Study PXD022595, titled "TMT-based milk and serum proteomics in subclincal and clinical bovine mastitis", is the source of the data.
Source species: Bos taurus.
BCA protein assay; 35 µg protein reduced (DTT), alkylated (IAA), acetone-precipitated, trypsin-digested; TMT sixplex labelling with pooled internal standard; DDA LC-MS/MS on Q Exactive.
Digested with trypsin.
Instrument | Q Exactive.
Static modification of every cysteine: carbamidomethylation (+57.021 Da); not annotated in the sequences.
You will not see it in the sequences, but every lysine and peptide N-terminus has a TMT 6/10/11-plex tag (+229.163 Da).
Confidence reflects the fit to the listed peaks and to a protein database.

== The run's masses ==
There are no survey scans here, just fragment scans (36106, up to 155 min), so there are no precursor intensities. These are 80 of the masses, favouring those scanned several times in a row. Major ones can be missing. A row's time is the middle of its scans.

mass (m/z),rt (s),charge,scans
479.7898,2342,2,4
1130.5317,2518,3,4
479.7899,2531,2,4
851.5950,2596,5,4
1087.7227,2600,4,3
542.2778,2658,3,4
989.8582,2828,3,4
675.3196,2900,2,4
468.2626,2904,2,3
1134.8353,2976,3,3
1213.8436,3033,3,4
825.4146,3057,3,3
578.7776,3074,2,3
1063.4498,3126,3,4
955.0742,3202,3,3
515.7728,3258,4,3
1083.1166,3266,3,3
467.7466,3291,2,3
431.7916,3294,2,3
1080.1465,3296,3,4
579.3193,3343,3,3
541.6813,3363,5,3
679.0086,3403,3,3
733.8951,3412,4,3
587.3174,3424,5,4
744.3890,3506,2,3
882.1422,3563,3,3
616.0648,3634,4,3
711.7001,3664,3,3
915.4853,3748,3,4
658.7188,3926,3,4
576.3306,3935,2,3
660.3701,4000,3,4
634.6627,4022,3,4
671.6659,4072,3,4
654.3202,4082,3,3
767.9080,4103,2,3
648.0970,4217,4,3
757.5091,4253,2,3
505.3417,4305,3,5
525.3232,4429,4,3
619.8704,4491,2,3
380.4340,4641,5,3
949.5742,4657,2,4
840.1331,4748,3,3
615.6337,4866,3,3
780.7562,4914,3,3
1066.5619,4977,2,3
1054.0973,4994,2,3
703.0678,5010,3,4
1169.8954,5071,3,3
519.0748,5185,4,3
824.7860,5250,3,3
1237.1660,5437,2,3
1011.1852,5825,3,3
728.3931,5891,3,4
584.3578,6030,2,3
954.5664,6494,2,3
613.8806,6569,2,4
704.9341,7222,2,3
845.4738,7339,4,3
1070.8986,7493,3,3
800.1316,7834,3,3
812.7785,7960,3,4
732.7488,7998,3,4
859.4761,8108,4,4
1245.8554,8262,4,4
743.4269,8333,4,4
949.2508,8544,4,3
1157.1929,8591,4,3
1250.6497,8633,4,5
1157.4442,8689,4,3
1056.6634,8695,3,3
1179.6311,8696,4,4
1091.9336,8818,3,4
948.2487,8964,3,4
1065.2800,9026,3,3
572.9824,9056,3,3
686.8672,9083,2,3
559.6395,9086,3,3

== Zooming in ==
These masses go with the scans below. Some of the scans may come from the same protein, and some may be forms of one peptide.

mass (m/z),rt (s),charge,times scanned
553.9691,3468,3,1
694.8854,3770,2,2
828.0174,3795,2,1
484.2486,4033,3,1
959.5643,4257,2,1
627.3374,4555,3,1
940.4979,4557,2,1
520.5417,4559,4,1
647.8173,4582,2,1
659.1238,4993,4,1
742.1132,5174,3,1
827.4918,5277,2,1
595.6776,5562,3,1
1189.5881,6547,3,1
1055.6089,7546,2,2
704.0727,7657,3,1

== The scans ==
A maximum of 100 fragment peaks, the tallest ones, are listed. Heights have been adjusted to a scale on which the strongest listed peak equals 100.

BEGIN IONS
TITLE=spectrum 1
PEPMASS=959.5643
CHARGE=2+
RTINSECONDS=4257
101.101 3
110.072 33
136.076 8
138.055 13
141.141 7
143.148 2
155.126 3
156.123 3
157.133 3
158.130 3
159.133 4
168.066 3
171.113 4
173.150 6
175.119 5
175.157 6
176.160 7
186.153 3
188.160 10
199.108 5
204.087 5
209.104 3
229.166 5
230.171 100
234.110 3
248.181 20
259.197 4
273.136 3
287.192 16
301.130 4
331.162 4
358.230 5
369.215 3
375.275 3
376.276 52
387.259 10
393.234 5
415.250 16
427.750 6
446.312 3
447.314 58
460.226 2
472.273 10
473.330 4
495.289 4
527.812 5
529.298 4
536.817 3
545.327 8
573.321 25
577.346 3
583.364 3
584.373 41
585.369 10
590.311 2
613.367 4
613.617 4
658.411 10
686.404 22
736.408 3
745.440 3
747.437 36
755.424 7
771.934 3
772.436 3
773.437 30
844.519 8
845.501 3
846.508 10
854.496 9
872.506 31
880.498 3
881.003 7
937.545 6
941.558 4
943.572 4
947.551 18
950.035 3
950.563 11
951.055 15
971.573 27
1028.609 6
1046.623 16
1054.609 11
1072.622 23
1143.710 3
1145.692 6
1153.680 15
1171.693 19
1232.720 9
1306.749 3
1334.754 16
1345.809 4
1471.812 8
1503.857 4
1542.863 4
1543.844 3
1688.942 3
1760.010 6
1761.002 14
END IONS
Peptide: GQGTLSVVTVYHAK
Probability: 99%
Source protein: Complement C3 (C3, Q2UVX4)
Annotation:
376.276 → y1
447.314 → y2
584.373 → y3
747.437 → y4
846.508 → y5
947.551 → y6
1046.623 → y7
1145.692 → y8
1232.720 → y9
1345.809 → y10
287.192 → b1
415.250 → b2
472.273 → b3
573.321 → b4
686.404 → b5
773.437 → b6
872.506 → b7
971.573 → b8
1072.622 → b9
1171.693 → b10
1334.754 → b11
1471.812 → b12
736.408 → b12^2
1542.863 → b13
771.934 → b13^2
1028.609 → y7-H2O
755.424 → b6-H2O
854.496 → b7-H2O
1054.609 → b9-H2O
1153.680 → b10-H2O
259.197 → a1
387.259 → a2
545.327 → a4
658.411 → a5
745.440 → a6
950.563 → parent-H2O^2
951.055 → parent-NH3^2
209.104 → internal-HA
273.136 → internal-YH-CO
301.130 → internal-YH
110.072 → imm(H)
136.076 → imm(Y)
230.171 → intact tag
772.436 → b13^2 iso1

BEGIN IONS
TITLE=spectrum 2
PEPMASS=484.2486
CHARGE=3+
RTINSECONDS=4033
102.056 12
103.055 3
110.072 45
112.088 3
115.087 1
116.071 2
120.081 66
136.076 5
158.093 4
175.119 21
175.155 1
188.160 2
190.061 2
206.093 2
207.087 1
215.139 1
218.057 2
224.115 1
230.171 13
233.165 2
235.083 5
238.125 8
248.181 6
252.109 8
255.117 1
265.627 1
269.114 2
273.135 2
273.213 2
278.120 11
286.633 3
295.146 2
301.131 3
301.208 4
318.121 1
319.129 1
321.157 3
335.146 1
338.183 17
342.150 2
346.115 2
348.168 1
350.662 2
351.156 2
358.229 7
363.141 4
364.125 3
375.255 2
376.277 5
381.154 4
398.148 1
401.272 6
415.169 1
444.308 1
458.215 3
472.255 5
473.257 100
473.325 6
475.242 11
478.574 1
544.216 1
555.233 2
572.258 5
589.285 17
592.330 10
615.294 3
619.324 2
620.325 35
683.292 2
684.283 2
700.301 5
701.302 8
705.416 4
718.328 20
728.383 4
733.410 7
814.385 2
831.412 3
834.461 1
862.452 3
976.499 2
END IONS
Peptide: AGDFLENHYR
Probability: 99%
Source protein: Complement C3 (C3, Q2UVX4)
Annotation:
175.119 → y1
338.183 → y2
475.242 → y3
238.125 → y3^2
589.285 → y4
295.146 → y4^2
718.328 → y5
831.412 → y6
301.208 → b1
358.229 → b2
473.257 → b3
620.325 → b4
733.410 → b5
862.452 → b6
976.499 → b7
158.093 → y1-NH3
321.157 → y2-NH3
458.215 → y3-NH3
572.258 → y4-NH3
286.633 → y4-NH3^2
701.302 → y5-NH3
350.662 → y5-H2O^2
351.156 → y5-NH3^2
814.385 → y6-NH3
273.213 → a1
592.330 → a4
705.416 → a5
834.461 → a6
478.574 → parent-NH3^3
224.115 → internal-NH-CO
252.109 → internal-NH
273.135 → internal-HY-CO
301.131 → internal-HY
363.141 → internal-ENH-H2O
381.154 → internal-ENH
544.216 → internal-ENHY
102.056 → imm(E)
110.072 → imm(H)
112.088 → imm(R-NH3)
120.081 → imm(F)
136.076 → imm(Y)
230.171 → intact tag

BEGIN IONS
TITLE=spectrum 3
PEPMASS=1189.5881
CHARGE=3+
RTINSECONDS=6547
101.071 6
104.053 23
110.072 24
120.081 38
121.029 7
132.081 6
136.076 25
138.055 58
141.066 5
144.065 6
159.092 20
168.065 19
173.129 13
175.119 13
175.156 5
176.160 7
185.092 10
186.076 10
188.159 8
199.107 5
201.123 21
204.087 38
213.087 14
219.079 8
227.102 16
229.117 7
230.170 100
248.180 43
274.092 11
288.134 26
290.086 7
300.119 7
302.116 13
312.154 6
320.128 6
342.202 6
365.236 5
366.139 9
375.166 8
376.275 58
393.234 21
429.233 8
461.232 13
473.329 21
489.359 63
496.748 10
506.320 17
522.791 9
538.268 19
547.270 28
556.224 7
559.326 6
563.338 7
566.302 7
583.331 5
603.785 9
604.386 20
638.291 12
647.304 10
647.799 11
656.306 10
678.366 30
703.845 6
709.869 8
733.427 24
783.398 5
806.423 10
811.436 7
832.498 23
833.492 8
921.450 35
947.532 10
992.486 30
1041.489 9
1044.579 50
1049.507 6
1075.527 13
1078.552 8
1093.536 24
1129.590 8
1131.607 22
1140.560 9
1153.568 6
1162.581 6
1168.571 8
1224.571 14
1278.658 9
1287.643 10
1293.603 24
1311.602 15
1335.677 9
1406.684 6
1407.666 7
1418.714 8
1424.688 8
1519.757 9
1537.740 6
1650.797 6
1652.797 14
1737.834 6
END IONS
Peptide: YLGDQDATMSILDISMM[+15.9949]TGFSPDVEDLK
Probability: 50%
Also possible: YLGDQDATMSILDISM[+15.9949]MTGFSPDVEDLK (confidence 45%)
Too few site-determining ions to place the modification firmly.
Source protein: Complement C3 (C3, Q2UVX4)
Annotation (first sequence):
376.275 → y1
489.359 → y2
604.386 → y3
733.427 → y4
832.498 → y5
947.532 → y6
1044.579 → y7
522.791 → y7^2
1131.607 → y8
566.302 → y8^2
393.234 → b1
506.320 → b2
563.338 → b3
678.366 → b4
806.423 → b5
921.450 → b6
992.486 → b7
1093.536 → b8
1224.571 → b9
1311.602 → b10
1424.688 → b11
1652.797 → b13
709.869 → y11-H2O^2
783.398 → y12-H2O^2
1075.527 → b8-H2O
1293.603 → b10-H2O
1406.684 → b11-H2O
1407.666 → b11-NH3
1519.757 → b12-H2O
365.236 → a1
173.129 → internal-SI-CO
185.092 → internal-SP
201.123 → internal-SI
213.087 → internal-PD
219.079 → internal-MS
229.117 → internal-LD
300.119 → internal-SPD
302.116 → internal-TMS-H2O
312.154 → internal-PDV
320.128 → internal-TMS
342.202 → internal-ILD
429.233 → internal-SILD
556.224 → internal-PDVED
101.071 → imm(Q)
104.053 → imm(M)
120.081 → imm(F)
136.076 → imm(Y)
230.170 → intact tag

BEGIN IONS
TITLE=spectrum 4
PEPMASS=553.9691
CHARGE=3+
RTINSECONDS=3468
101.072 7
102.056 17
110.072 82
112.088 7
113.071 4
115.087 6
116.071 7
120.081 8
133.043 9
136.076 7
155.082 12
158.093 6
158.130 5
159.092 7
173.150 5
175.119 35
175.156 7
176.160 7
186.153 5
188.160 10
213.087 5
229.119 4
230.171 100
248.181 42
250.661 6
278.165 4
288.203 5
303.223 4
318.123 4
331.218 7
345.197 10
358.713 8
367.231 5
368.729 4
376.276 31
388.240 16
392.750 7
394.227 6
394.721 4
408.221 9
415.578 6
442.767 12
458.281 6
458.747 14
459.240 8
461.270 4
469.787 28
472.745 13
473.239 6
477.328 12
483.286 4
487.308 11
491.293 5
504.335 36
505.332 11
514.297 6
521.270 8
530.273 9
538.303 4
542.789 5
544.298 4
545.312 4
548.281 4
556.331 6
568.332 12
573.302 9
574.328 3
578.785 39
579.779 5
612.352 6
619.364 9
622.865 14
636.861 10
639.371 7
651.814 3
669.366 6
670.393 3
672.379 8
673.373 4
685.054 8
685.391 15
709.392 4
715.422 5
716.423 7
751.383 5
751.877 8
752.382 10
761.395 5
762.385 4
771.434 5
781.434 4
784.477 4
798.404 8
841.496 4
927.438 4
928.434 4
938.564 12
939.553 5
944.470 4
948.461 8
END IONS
Peptide: NRWEEPN[+0.9840]QK
Probability: 99%
Source protein: Complement C3 (C3, Q2UVX4)
Annotation:
376.276 → y1
504.335 → y2
619.364 → y3
716.423 → y4
358.713 → y4^2
250.661 → b2^2
408.221 → b4^2
472.745 → b5^2
521.270 → b6^2
578.785 → b7^2
487.308 → y2-NH3
483.286 → b2-NH3
669.366 → b3-NH3
798.404 → b4-NH3
101.072 → imm(Q)
102.056 → imm(E)
112.088 → imm(R-NH3)
159.092 → imm(W)
230.171 → intact tag

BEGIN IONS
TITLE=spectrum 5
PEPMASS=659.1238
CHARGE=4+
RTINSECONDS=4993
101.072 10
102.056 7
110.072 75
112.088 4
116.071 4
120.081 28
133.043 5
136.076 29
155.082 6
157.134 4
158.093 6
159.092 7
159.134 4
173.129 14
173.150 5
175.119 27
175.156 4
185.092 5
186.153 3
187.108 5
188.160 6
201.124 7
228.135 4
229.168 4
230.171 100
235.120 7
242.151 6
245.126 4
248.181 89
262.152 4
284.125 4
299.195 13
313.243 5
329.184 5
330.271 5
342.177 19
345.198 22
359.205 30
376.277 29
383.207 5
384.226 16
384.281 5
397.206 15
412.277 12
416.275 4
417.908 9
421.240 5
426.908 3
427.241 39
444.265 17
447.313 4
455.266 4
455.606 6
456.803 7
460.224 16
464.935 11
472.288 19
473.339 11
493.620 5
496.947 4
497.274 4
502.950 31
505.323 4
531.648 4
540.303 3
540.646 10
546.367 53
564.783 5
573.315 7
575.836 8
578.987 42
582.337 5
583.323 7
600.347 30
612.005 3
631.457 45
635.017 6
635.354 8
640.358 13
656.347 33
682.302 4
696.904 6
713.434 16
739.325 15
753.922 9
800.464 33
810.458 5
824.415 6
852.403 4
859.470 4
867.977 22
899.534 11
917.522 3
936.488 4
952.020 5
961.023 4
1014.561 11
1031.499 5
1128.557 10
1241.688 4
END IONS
Peptide: DVPDHKELNLDVSIQLPSR
Probability: 99%
Source protein: Complement C3 (C3, Q2UVX4)
Annotation:
175.119 → y1
262.152 → y2
359.205 → y3
472.288 → y4
600.347 → y5
713.434 → y6
800.464 → y7
899.534 → y8
1014.561 → y9
1241.688 → y11
345.198 → b1
444.265 → b2
656.347 → b4
397.206 → b5^2
575.836 → b6^2
384.226 → b6^3
640.358 → b7^2
427.241 → b7^3
696.904 → b8^2
464.935 → b8^3
753.922 → b9^2
502.950 → b9^3
810.458 → b10^2
540.646 → b10^3
867.977 → b11^2
578.987 → b11^3
612.005 → b12^3
961.023 → b13^2
158.093 → y1-NH3
245.126 → y2-NH3
342.177 → y3-NH3
455.266 → y4-NH3
228.135 → y4-NH3^2
582.337 → y5-H2O
583.323 → y5-NH3
859.470 → b11-NH3^2
952.020 → b13-H2O^2
416.275 → a2
173.129 → internal-SI-CO
185.092 → internal-PS
187.108 → internal-VS
201.124 → internal-SI
242.151 → internal-IQ
329.184 → internal-SIQ
101.072 → imm(Q)
102.056 → imm(E)
110.072 → imm(H)
112.088 → imm(R-NH3)
230.171 → intact tag

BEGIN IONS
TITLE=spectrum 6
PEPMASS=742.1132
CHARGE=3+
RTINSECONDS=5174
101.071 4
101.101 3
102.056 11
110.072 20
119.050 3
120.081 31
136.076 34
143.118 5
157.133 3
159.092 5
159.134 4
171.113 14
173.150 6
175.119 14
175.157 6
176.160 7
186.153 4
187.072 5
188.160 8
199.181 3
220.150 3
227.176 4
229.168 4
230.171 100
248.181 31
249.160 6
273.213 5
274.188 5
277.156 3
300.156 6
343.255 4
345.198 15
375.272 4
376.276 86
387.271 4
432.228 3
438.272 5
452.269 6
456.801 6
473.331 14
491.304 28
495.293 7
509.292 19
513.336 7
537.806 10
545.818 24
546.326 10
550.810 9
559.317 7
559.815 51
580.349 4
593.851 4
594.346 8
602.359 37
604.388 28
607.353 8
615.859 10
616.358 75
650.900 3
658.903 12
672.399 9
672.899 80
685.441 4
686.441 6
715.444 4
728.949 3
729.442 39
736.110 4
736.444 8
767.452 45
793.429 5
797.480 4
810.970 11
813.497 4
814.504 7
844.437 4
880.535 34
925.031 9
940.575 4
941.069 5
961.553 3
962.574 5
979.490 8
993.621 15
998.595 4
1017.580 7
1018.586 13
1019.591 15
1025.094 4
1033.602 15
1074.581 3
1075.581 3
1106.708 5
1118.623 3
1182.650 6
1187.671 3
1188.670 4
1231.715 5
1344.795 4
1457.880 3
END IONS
Peptide: DSNKNTLIIYLDK
Probability: 99%
Source protein: Complement C3 (C3, Q2UVX4)
Annotation:
376.276 → y1
491.304 → y2
604.388 → y3
767.452 → y4
880.535 → y5
993.621 → y6
1106.708 → y7
940.575 → y12^2
345.198 → b1
432.228 → b2
452.269 → b4^2
1017.580 → b5
509.292 → b5^2
1118.623 → b6
559.815 → b6^2
1231.715 → b7
616.358 → b7^2
1344.795 → b8
672.899 → b8^2
1457.880 → b9
729.442 → b9^2
810.970 → b10^2
925.031 → b12^2
550.810 → b6-H2O^2
607.353 → b7-H2O^2
736.110 → parent-H2O^3
199.181 → internal-LI-CO
227.176 → internal-LI
249.160 → internal-IY-CO
277.156 → internal-IY
686.441 → internal-KNTL
136.076 → imm(Y)
230.171 → intact tag
736.444 → parent-H2O^3 iso1
941.069 → y12^2 iso1

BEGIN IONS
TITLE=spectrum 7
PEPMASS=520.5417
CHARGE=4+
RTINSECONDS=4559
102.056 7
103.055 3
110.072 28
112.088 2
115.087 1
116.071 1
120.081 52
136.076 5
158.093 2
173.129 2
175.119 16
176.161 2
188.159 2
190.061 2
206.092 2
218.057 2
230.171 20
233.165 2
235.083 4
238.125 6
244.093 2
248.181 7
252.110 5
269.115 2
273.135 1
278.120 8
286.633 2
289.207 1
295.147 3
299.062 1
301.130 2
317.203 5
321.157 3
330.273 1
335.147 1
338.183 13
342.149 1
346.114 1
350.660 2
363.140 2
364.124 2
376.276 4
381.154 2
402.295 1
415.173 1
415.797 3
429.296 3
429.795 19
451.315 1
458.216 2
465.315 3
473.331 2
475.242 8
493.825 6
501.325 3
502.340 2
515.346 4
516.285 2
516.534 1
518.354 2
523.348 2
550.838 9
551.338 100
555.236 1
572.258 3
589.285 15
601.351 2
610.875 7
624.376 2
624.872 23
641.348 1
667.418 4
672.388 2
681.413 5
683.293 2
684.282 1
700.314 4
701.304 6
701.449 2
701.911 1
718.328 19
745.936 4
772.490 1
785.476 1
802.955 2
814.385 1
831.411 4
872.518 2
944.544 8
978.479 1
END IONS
Against scan 2, the neutral mass is about 628.41 Da heavier. Recurring here: that scan's y1, y2, y3, y3^2, y4, y4^2, y5 and y6.
Peptide: SIAKAGDFLENHYR
Probability: 99%
Source protein: Complement C3 (C3, Q2UVX4)
Annotation:
175.119 → y1
338.183 → y2
475.242 → y3
238.125 → y3^2
589.285 → y4
295.147 → y4^2
718.328 → y5
831.411 → y6
978.479 → y7
317.203 → b1
501.325 → b3
429.795 → b4^2
465.315 → b5^2
493.825 → b6^2
551.338 → b7^2
624.872 → b8^2
681.413 → b9^2
745.936 → b10^2
802.955 → b11^2
158.093 → y1-NH3
321.157 → y2-NH3
458.216 → y3-NH3
572.258 → y4-NH3
286.633 → y4-NH3^2
700.314 → y5-H2O
701.304 → y5-NH3
350.660 → y5-H2O^2
814.385 → y6-NH3
289.207 → a1
402.295 → a2
473.331 → a3
516.285 → parent-NH3^4
244.093 → internal-EN
252.110 → internal-NH
273.135 → internal-HY-CO
301.130 → internal-HY
363.140 → internal-ENH-H2O
381.154 → internal-ENH
415.173 → internal-NHY
601.351 → internal-KAGD
102.056 → imm(E)
110.072 → imm(H)
112.088 → imm(R-NH3)
120.081 → imm(F)
136.076 → imm(Y)
230.171 → intact tag
516.534 → parent-NH3^4 iso1

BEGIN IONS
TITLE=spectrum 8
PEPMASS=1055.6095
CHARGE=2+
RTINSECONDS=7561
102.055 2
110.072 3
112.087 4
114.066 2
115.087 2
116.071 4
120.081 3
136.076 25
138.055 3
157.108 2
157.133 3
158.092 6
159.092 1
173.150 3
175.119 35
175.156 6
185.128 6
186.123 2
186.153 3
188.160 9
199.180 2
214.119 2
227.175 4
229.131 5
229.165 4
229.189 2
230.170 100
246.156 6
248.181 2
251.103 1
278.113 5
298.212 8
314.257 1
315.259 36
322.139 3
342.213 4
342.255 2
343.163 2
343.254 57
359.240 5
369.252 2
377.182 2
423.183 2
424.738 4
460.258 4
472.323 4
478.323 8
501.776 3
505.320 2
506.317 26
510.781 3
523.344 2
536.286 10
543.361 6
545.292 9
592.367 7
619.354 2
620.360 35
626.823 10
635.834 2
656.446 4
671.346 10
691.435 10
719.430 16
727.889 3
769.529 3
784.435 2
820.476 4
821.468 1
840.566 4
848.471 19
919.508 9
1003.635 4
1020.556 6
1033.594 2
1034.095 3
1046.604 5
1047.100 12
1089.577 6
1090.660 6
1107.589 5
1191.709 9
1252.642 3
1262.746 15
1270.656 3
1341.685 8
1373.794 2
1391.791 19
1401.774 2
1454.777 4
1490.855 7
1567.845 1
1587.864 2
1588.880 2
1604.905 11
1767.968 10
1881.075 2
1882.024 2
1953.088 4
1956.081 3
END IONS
Peptide: LYNVEATSYALLALLAR
Probability: 99%
Source protein: Complement C3 (C3, Q2UVX4)
Annotation:
175.119 → y1
246.156 → y2
359.240 → y3
472.323 → y4
543.361 → y5
656.446 → y6
769.529 → y7
840.566 → y8
1003.635 → y9
1090.660 → y10
1191.709 → y11
1262.746 → y12
1391.791 → y13
1490.855 → y14
1604.905 → y15
1767.968 → y16
343.254 → b1
506.317 → b2
620.360 → b3
719.430 → b4
848.471 → b5
919.508 → b6
1020.556 → b7
1107.589 → b8
1270.656 → b9
1341.685 → b10
1454.777 → b11
1567.845 → b12
157.108 → y1-H2O
158.092 → y1-NH3
229.131 → y2-NH3
342.213 → y3-NH3
1587.864 → y15-NH3
1089.577 → b8-H2O
1252.642 → b9-H2O
315.259 → a1
478.323 → a2
592.367 → a3
691.435 → a4
820.476 → a5
1046.604 → parent-H2O^2
1047.100 → parent-NH3^2
157.133 → internal-AL-CO
185.128 → internal-AL
186.123 → internal-NV-CO
199.180 → internal-LL-CO
214.119 → internal-NV
227.175 → internal-LL
251.103 → internal-SY
278.113 → internal-YN
298.212 → internal-ALL
322.139 → internal-SYA
343.163 → internal-NVE
369.252 → internal-ALLA
377.182 → internal-YNV
102.055 → imm(E)
112.087 → imm(R-NH3)
136.076 → imm(Y)
230.170 → intact tag
1588.880 → y15-NH3 iso1

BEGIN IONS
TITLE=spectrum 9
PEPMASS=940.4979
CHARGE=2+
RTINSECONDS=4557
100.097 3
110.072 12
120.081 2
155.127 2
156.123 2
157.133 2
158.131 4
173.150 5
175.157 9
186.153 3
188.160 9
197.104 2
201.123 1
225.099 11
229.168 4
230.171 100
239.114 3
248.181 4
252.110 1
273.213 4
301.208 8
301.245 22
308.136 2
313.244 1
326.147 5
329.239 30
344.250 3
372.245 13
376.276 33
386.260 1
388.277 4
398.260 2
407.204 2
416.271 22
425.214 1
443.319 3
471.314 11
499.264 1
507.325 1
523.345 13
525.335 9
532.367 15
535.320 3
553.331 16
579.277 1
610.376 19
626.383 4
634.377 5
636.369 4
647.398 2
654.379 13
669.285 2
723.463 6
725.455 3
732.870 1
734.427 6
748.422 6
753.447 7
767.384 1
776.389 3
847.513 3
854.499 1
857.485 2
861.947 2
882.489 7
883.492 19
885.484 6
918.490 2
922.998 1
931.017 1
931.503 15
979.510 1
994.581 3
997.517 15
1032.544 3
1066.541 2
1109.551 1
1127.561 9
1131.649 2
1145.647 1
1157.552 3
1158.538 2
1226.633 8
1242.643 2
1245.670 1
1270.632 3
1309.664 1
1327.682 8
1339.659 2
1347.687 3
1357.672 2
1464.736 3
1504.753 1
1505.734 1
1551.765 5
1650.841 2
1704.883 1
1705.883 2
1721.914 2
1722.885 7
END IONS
Peptide: VSHTVEDCLSFK
Probability: 90%
Source protein: Complement C3 (C3, Q2UVX4)
Annotation:
376.276 → y1
523.345 → y2
610.376 → y3
723.463 → y4
883.492 → y5
1127.561 → y7
1226.633 → y8
1327.682 → y9
1464.736 → y10
732.870 → y10^2
1551.765 → y11
776.389 → y11^2
329.239 → b1
416.271 → b2
553.331 → b3
654.379 → b4
753.447 → b5
882.489 → b6
997.517 → b7
499.264 → b7^2
1157.552 → b8
579.277 → b8^2
1270.632 → b9
1357.672 → b10
1109.551 → y7-H2O
1309.664 → y9-H2O
767.384 → y11-H2O^2
398.260 → b2-H2O
535.320 → b3-H2O
636.369 → b4-H2O
979.510 → b7-H2O
1339.659 → b10-H2O
301.245 → a1
388.277 → a2
525.335 → a3
626.383 → a4
725.455 → a5
854.499 → a6
1242.643 → a9
931.503 → parent-H2O^2
197.104 → internal-SH-CO
201.123 → internal-TV
225.099 → internal-SH
239.114 → internal-HT
308.136 → internal-SHT-H2O
326.147 → internal-SHT
425.214 → internal-SHTV
110.072 → imm(H)
120.081 → imm(F)
230.171 → intact tag
Likely interfering peptide: AAVYNHFISDGVK, 2+, precursor 940.03. Ions: b2 372.245, b3 471.314, y3 532.367, b4 634.377, y4 647.398, y5 734.427, b5 748.422, y6 847.513, b6 885.484, y7 994.581, b7 1032.544, b10 1347.687

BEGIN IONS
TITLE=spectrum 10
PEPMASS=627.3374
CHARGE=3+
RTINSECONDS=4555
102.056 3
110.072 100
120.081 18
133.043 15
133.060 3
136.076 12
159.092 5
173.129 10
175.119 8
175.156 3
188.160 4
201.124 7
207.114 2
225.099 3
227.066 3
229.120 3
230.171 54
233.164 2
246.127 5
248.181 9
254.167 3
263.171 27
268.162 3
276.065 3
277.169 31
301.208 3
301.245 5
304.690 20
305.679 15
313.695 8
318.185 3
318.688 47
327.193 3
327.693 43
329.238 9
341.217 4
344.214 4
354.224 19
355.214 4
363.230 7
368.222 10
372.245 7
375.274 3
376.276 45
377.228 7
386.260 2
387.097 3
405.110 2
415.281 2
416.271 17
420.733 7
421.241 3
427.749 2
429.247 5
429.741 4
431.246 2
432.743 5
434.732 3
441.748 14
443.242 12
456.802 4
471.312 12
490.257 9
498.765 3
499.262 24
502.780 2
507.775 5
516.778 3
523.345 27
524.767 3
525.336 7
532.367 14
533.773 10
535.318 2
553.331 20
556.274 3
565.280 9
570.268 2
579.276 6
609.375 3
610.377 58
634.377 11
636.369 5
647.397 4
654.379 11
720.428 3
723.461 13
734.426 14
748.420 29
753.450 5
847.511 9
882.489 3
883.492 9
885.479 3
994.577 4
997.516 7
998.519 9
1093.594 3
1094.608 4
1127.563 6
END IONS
The same neutral mass as scan 9, in a different charge state and at about the same time. Shared peaks include that scan's b7^2, b8^2, y1, y2, y3, y4, y5 and y7.
Peptide: VSHTVEDCLSFK
Probability: 99%
Source protein: Complement C3 (C3, Q2UVX4)
Annotation:
376.276 → y1
523.345 → y2
610.377 → y3
723.461 → y4
883.492 → y5
998.519 → y6
1127.563 → y7
329.238 → b1
416.271 → b2
553.331 → b3
277.169 → b3^2
654.379 → b4
327.693 → b4^2
753.450 → b5
377.228 → b5^2
882.489 → b6
441.748 → b6^2
997.516 → b7
499.262 → b7^2
579.276 → b8^2
535.318 → b3-H2O
268.162 → b3-H2O^2
636.369 → b4-H2O
318.688 → b4-H2O^2
368.222 → b5-H2O^2
432.743 → b6-H2O^2
490.257 → b7-H2O^2
570.268 → b8-H2O^2
301.245 → a1
525.336 → a3
173.129 → internal-TV-CO
201.124 → internal-TV
225.099 → internal-SH
229.120 → internal-VE
276.065 → internal-DC
387.097 → internal-EDC-H2O
405.110 → internal-EDC
102.056 → imm(E)
110.072 → imm(H)
120.081 → imm(F)
133.043 → imm(C(cam))
230.171 → intact tag
Likely interfering peptide: AAVYNHFISDGVK, 3+, precursor 627.02. Ions: b2 372.245, b3 471.312, y3 532.367, b4 634.377, y4 647.397, y5 734.426, b5 748.420, y6 847.511, b6 885.479, y7 994.577

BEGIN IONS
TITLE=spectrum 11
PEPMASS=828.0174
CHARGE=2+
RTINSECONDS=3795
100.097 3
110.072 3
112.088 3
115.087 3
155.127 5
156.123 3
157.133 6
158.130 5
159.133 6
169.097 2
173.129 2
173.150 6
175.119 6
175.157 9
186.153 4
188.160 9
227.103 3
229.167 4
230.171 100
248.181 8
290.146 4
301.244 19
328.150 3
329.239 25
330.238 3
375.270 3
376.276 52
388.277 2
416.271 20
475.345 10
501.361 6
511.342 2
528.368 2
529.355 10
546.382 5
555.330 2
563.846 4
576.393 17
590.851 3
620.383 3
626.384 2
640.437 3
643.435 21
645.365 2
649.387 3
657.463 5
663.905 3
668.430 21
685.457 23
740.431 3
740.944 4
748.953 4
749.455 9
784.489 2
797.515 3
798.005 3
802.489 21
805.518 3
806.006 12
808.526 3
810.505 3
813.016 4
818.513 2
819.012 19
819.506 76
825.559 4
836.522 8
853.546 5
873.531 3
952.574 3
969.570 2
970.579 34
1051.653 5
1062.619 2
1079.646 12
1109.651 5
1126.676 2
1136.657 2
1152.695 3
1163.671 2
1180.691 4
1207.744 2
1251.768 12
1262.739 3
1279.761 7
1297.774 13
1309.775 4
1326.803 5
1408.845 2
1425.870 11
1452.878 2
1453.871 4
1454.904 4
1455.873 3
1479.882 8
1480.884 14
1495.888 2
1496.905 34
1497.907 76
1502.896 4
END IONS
Peptide: VSIRPAPETVK
Probability: 99%
Source protein: Complement C3 (C3, Q2UVX4)
Annotation:
376.276 → y1
475.345 → y2
576.393 → y3
802.489 → y5
873.531 → y6
970.579 → y7
1126.676 → y8
563.846 → y8^2
620.383 → y9^2
1326.803 → y10
663.905 → y10^2
329.239 → b1
416.271 → b2
529.355 → b3
685.457 → b4
853.546 → b6
1079.646 → b8
1180.691 → b9
590.851 → b9^2
1279.761 → b10
952.574 → y7-H2O
1109.651 → y8-NH3
555.330 → y8-NH3^2
1309.775 → y10-NH3
511.342 → b3-H2O
668.430 → b4-NH3
836.522 → b6-NH3
1062.619 → b8-NH3
1163.671 → b9-NH3
1262.739 → b10-NH3
301.244 → a1
388.277 → a2
501.361 → a3
657.463 → a4
1051.653 → a8
1152.695 → a9
1251.768 → a10
819.012 → parent-H2O^2
819.506 → parent-NH3^2
169.097 → internal-PA
227.103 → internal-PE
328.150 → internal-PET
112.088 → imm(R-NH3)
230.171 → intact tag

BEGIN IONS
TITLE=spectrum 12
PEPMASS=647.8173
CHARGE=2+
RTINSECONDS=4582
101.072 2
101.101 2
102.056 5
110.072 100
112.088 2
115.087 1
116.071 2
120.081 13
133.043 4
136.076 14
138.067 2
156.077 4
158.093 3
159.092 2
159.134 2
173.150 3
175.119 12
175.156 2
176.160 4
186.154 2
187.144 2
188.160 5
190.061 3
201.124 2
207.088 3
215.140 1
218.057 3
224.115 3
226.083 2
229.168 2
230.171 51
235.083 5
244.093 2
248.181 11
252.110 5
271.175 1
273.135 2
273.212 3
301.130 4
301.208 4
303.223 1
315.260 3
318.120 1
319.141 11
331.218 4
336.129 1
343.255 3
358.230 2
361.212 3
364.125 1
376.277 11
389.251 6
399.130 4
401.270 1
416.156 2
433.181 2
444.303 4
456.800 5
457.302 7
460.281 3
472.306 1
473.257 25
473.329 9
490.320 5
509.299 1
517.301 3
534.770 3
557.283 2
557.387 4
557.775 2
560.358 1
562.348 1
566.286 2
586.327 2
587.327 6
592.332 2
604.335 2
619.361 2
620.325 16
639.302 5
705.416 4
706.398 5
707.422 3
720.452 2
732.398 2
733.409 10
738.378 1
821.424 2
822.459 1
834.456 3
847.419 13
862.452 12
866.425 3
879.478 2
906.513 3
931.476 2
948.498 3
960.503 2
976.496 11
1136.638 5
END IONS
Relative to scan 2, the neutral mass is about 156.10 Da lighter. Recurring here: that scan's b1, b2, b3, b4, b5, b6 and b7. Moved by the same mass: that scan's y3 to 319.141 (y2 here), y4 to 433.181 (y3 here).
Peptide: AGDFLENHY
Probability: 99%
Source protein: Complement C3 (C3, Q2UVX4)
Annotation:
319.141 → y2
433.181 → y3
301.208 → b1
358.230 → b2
473.257 → b3
620.325 → b4
733.409 → b5
862.452 → b6
976.496 → b7
557.283 → b8^2
301.130 → y2-H2O
416.156 → y3-NH3
273.212 → a1
592.332 → a4
705.416 → a5
834.456 → a6
948.498 → a7
639.302 → parent-NH3^2
224.115 → internal-NH-CO
226.083 → internal-EN-H2O
244.093 → internal-EN
252.110 → internal-NH
102.056 → imm(E)
110.072 → imm(H)
120.081 → imm(F)
136.076 → imm(Y)
230.171 → intact tag

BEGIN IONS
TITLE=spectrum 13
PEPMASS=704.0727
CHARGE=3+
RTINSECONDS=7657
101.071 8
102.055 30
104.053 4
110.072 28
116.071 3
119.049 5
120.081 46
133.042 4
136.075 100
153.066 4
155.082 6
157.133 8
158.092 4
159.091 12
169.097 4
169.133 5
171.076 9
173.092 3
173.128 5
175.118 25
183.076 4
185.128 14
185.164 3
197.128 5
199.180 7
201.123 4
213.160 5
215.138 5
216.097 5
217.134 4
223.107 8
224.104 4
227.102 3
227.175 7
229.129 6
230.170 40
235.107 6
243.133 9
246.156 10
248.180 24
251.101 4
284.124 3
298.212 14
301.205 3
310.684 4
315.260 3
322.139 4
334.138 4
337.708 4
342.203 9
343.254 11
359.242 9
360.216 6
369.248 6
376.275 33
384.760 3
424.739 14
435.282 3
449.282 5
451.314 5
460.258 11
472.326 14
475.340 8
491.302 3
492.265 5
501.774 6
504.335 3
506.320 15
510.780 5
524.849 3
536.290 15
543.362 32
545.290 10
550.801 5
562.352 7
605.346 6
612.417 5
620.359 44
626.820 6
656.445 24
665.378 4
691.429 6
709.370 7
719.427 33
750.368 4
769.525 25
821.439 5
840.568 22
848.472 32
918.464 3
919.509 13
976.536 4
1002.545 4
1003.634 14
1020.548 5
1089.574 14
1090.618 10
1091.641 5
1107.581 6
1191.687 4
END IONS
The same neutral mass as scan 8, in a different charge state, but 2 min later. Recurring here: that scan's y2, y3, y4, y5, y6, y7, y8 and y9.
Peptide: LYNVEATSYALLALLAR
Probability: 99%
Source protein: Complement C3 (C3, Q2UVX4)
Annotation:
175.118 → y1
246.156 → y2
359.242 → y3
472.326 → y4
543.362 → y5
656.445 → y6
769.525 → y7
840.568 → y8
1003.634 → y9
343.254 → b1
506.320 → b2
620.359 → b3
719.427 → b4
848.472 → b5
919.509 → b6
1020.548 → b7
1107.581 → b8
158.092 → y1-NH3
229.129 → y2-NH3
1002.545 → b7-H2O
1089.574 → b8-H2O
315.260 → a1
691.429 → a4
155.082 → internal-AT-H2O
157.133 → internal-AL-CO
173.092 → internal-AT
185.128 → internal-AL
199.180 → internal-LL-CO
223.107 → internal-SY-CO
227.175 → internal-LL
235.107 → internal-YA
251.101 → internal-SY
298.212 → internal-ALL
322.139 → internal-SYA
369.248 → internal-ALLA
102.055 → imm(E)
136.075 → imm(Y)
230.170 → intact tag

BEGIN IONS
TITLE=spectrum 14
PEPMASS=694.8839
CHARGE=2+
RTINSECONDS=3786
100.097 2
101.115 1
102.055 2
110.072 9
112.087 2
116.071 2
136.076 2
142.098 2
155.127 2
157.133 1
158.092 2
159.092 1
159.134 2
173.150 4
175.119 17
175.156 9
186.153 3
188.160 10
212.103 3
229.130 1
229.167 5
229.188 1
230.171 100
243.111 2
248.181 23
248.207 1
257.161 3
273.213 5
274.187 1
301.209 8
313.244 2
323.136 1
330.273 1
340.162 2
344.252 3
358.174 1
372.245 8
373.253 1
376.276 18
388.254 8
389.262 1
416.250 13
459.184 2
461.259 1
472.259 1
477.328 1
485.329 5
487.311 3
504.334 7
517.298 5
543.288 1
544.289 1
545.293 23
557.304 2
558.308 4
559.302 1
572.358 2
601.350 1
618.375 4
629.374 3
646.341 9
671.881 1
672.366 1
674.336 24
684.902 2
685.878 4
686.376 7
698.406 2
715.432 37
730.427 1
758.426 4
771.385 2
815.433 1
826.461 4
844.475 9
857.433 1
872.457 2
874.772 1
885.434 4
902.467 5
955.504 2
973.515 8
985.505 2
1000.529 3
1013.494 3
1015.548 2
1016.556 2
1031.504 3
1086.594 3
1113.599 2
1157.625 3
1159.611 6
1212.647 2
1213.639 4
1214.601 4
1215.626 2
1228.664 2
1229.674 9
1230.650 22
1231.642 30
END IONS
Peptide: WEEPNQK
Probability: 99%
Source protein: Complement C3 (C3, Q2UVX4)
Annotation:
376.276 → y1
504.334 → y2
618.375 → y3
715.432 → y4
844.475 → y5
973.515 → y6
416.250 → b1
545.293 → b2
674.336 → b3
771.385 → b4
885.434 → b5
1013.494 → b6
487.311 → y2-NH3
601.350 → y3-NH3
698.406 → y4-NH3
826.461 → y5-H2O
955.504 → y6-H2O
388.254 → a1
517.298 → a2
646.341 → a3
857.433 → a5
685.878 → parent-H2O^2
686.376 → parent-NH3^2
340.162 → internal-PNQ
102.055 → imm(E)
159.092 → imm(W)
230.171 → intact tag

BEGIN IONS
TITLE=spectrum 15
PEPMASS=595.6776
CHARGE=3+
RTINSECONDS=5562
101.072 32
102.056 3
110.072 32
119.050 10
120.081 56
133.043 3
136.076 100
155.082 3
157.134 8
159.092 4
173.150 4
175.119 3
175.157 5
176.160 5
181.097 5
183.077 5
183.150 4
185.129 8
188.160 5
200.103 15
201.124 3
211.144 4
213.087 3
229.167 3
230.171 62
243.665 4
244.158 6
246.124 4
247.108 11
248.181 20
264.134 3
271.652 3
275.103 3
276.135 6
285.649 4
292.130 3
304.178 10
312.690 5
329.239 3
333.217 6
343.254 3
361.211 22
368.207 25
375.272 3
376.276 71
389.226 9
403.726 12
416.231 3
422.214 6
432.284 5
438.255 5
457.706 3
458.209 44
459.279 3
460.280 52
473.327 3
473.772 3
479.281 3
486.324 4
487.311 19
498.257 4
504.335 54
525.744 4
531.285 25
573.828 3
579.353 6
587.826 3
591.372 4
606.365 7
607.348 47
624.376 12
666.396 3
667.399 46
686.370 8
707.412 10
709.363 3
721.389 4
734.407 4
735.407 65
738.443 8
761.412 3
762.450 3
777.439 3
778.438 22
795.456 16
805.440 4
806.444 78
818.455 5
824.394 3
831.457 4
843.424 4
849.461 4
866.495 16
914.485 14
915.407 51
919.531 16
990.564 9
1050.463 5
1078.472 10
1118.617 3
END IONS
Peptide: MVFQALAQYQK
Probability: 99%
Source protein: Complement C3 (C3, Q2UVX4)
Annotation:
376.276 → y1
504.335 → y2
667.399 → y3
795.456 → y4
866.495 → y5
361.211 → b1
460.280 → b2
607.348 → b3
735.407 → b4
806.444 → b5
919.531 → b6
990.564 → b7
1118.617 → b8
486.324 → y2-H2O
487.311 → y2-NH3
244.158 → y2-NH3^2
778.438 → y4-NH3
849.461 → y5-NH3
333.217 → a1
432.284 → a2
579.353 → a3
707.412 → a4
157.134 → internal-AL-CO
185.129 → internal-AL
200.103 → internal-QA
264.134 → internal-QY-CO
276.135 → internal-FQ
292.130 → internal-QY
101.072 → imm(Q)
120.081 → imm(F)
136.076 → imm(Y)
230.171 → intact tag

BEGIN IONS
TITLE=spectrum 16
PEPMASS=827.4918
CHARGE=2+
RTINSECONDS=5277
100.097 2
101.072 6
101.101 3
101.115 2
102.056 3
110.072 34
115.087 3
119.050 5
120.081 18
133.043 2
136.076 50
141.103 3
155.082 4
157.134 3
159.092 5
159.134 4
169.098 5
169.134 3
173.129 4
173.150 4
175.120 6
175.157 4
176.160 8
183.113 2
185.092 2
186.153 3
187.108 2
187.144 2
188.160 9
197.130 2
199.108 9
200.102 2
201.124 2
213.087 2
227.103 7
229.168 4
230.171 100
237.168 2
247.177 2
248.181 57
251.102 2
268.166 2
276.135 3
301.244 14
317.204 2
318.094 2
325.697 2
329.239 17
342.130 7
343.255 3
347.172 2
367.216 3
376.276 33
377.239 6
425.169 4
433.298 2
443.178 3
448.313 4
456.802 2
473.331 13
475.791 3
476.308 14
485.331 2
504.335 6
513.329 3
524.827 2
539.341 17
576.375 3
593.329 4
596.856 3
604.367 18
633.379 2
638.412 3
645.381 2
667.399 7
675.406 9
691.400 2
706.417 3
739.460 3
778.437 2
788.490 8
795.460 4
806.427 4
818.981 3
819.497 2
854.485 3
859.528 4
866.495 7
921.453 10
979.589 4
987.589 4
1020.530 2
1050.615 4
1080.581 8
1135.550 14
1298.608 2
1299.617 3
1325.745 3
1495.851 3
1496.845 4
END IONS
Against scan 15, the neutral mass is about 131.04 Da lighter. The peaks in common include that scan's y1, y2, y3, y4 and y5. Moved by the same mass: scan 15's b2 to 329.239 (b1 here), b3 to 476.308 (b2 here), b4 to 604.367 (b3 here), b5 to 675.406 (b4 here), b6 to 788.490 (b5 here).
Peptide: VFQALAQYQK
Probability: 99%
Source protein: Complement C3 (C3, Q2UVX4)
Annotation:
376.276 → y1
504.335 → y2
667.399 → y3
795.460 → y4
866.495 → y5
979.589 → y6
1050.615 → y7
1325.745 → y9
329.239 → b1
476.308 → b2
604.367 → b3
675.406 → b4
788.490 → b5
859.528 → b6
987.589 → b7
778.437 → y4-NH3
301.244 → a1
448.313 → a2
576.375 → a3
818.981 → parent-NH3^2
347.172 → internal-FQA
101.072 → imm(Q)
120.081 → imm(F)
136.076 → imm(Y)
230.171 → intact tag

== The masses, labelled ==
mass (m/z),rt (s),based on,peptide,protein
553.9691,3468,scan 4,NRWEEPN[+0.9840]QK,C3
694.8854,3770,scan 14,WEEPNQK,C3
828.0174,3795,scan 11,VSIRPAPETVK,C3
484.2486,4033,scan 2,AGDFLENHYR,C3
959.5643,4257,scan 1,GQGTLSVVTVYHAK,C3
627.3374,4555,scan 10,VSHTVEDCLSFK,C3
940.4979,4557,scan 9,VSHTVEDCLSFK,C3
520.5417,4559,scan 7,SIAKAGDFLENHYR,C3
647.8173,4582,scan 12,AGDFLENHY,C3
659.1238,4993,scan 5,DVPDHKELNLDVSIQLPSR,C3
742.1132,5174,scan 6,DSNKNTLIIYLDK,C3
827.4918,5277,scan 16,VFQALAQYQK,C3
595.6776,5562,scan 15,MVFQALAQYQK,C3
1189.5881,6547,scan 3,YLGDQDATMSILDISMM[+15.9949]TGFSPDVEDLK (site uncertain),C3
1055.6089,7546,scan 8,LYNVEATSYALLALLAR,C3
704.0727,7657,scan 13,LYNVEATSYALLALLAR,C3

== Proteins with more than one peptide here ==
- Scans 1, 2, 3, 4, 5, 6, 7, 8, 9, 10, 11, 12, 13, 14, 15 and 16: 14 peptides of Complement C3 (C3, Q2UVX4). These scans cover residues 1167-1180, 1217-1242, 1273-1302, 1337-1350, 1364-1374, 1391-1418 and 1436-1460 of its 1661 residues.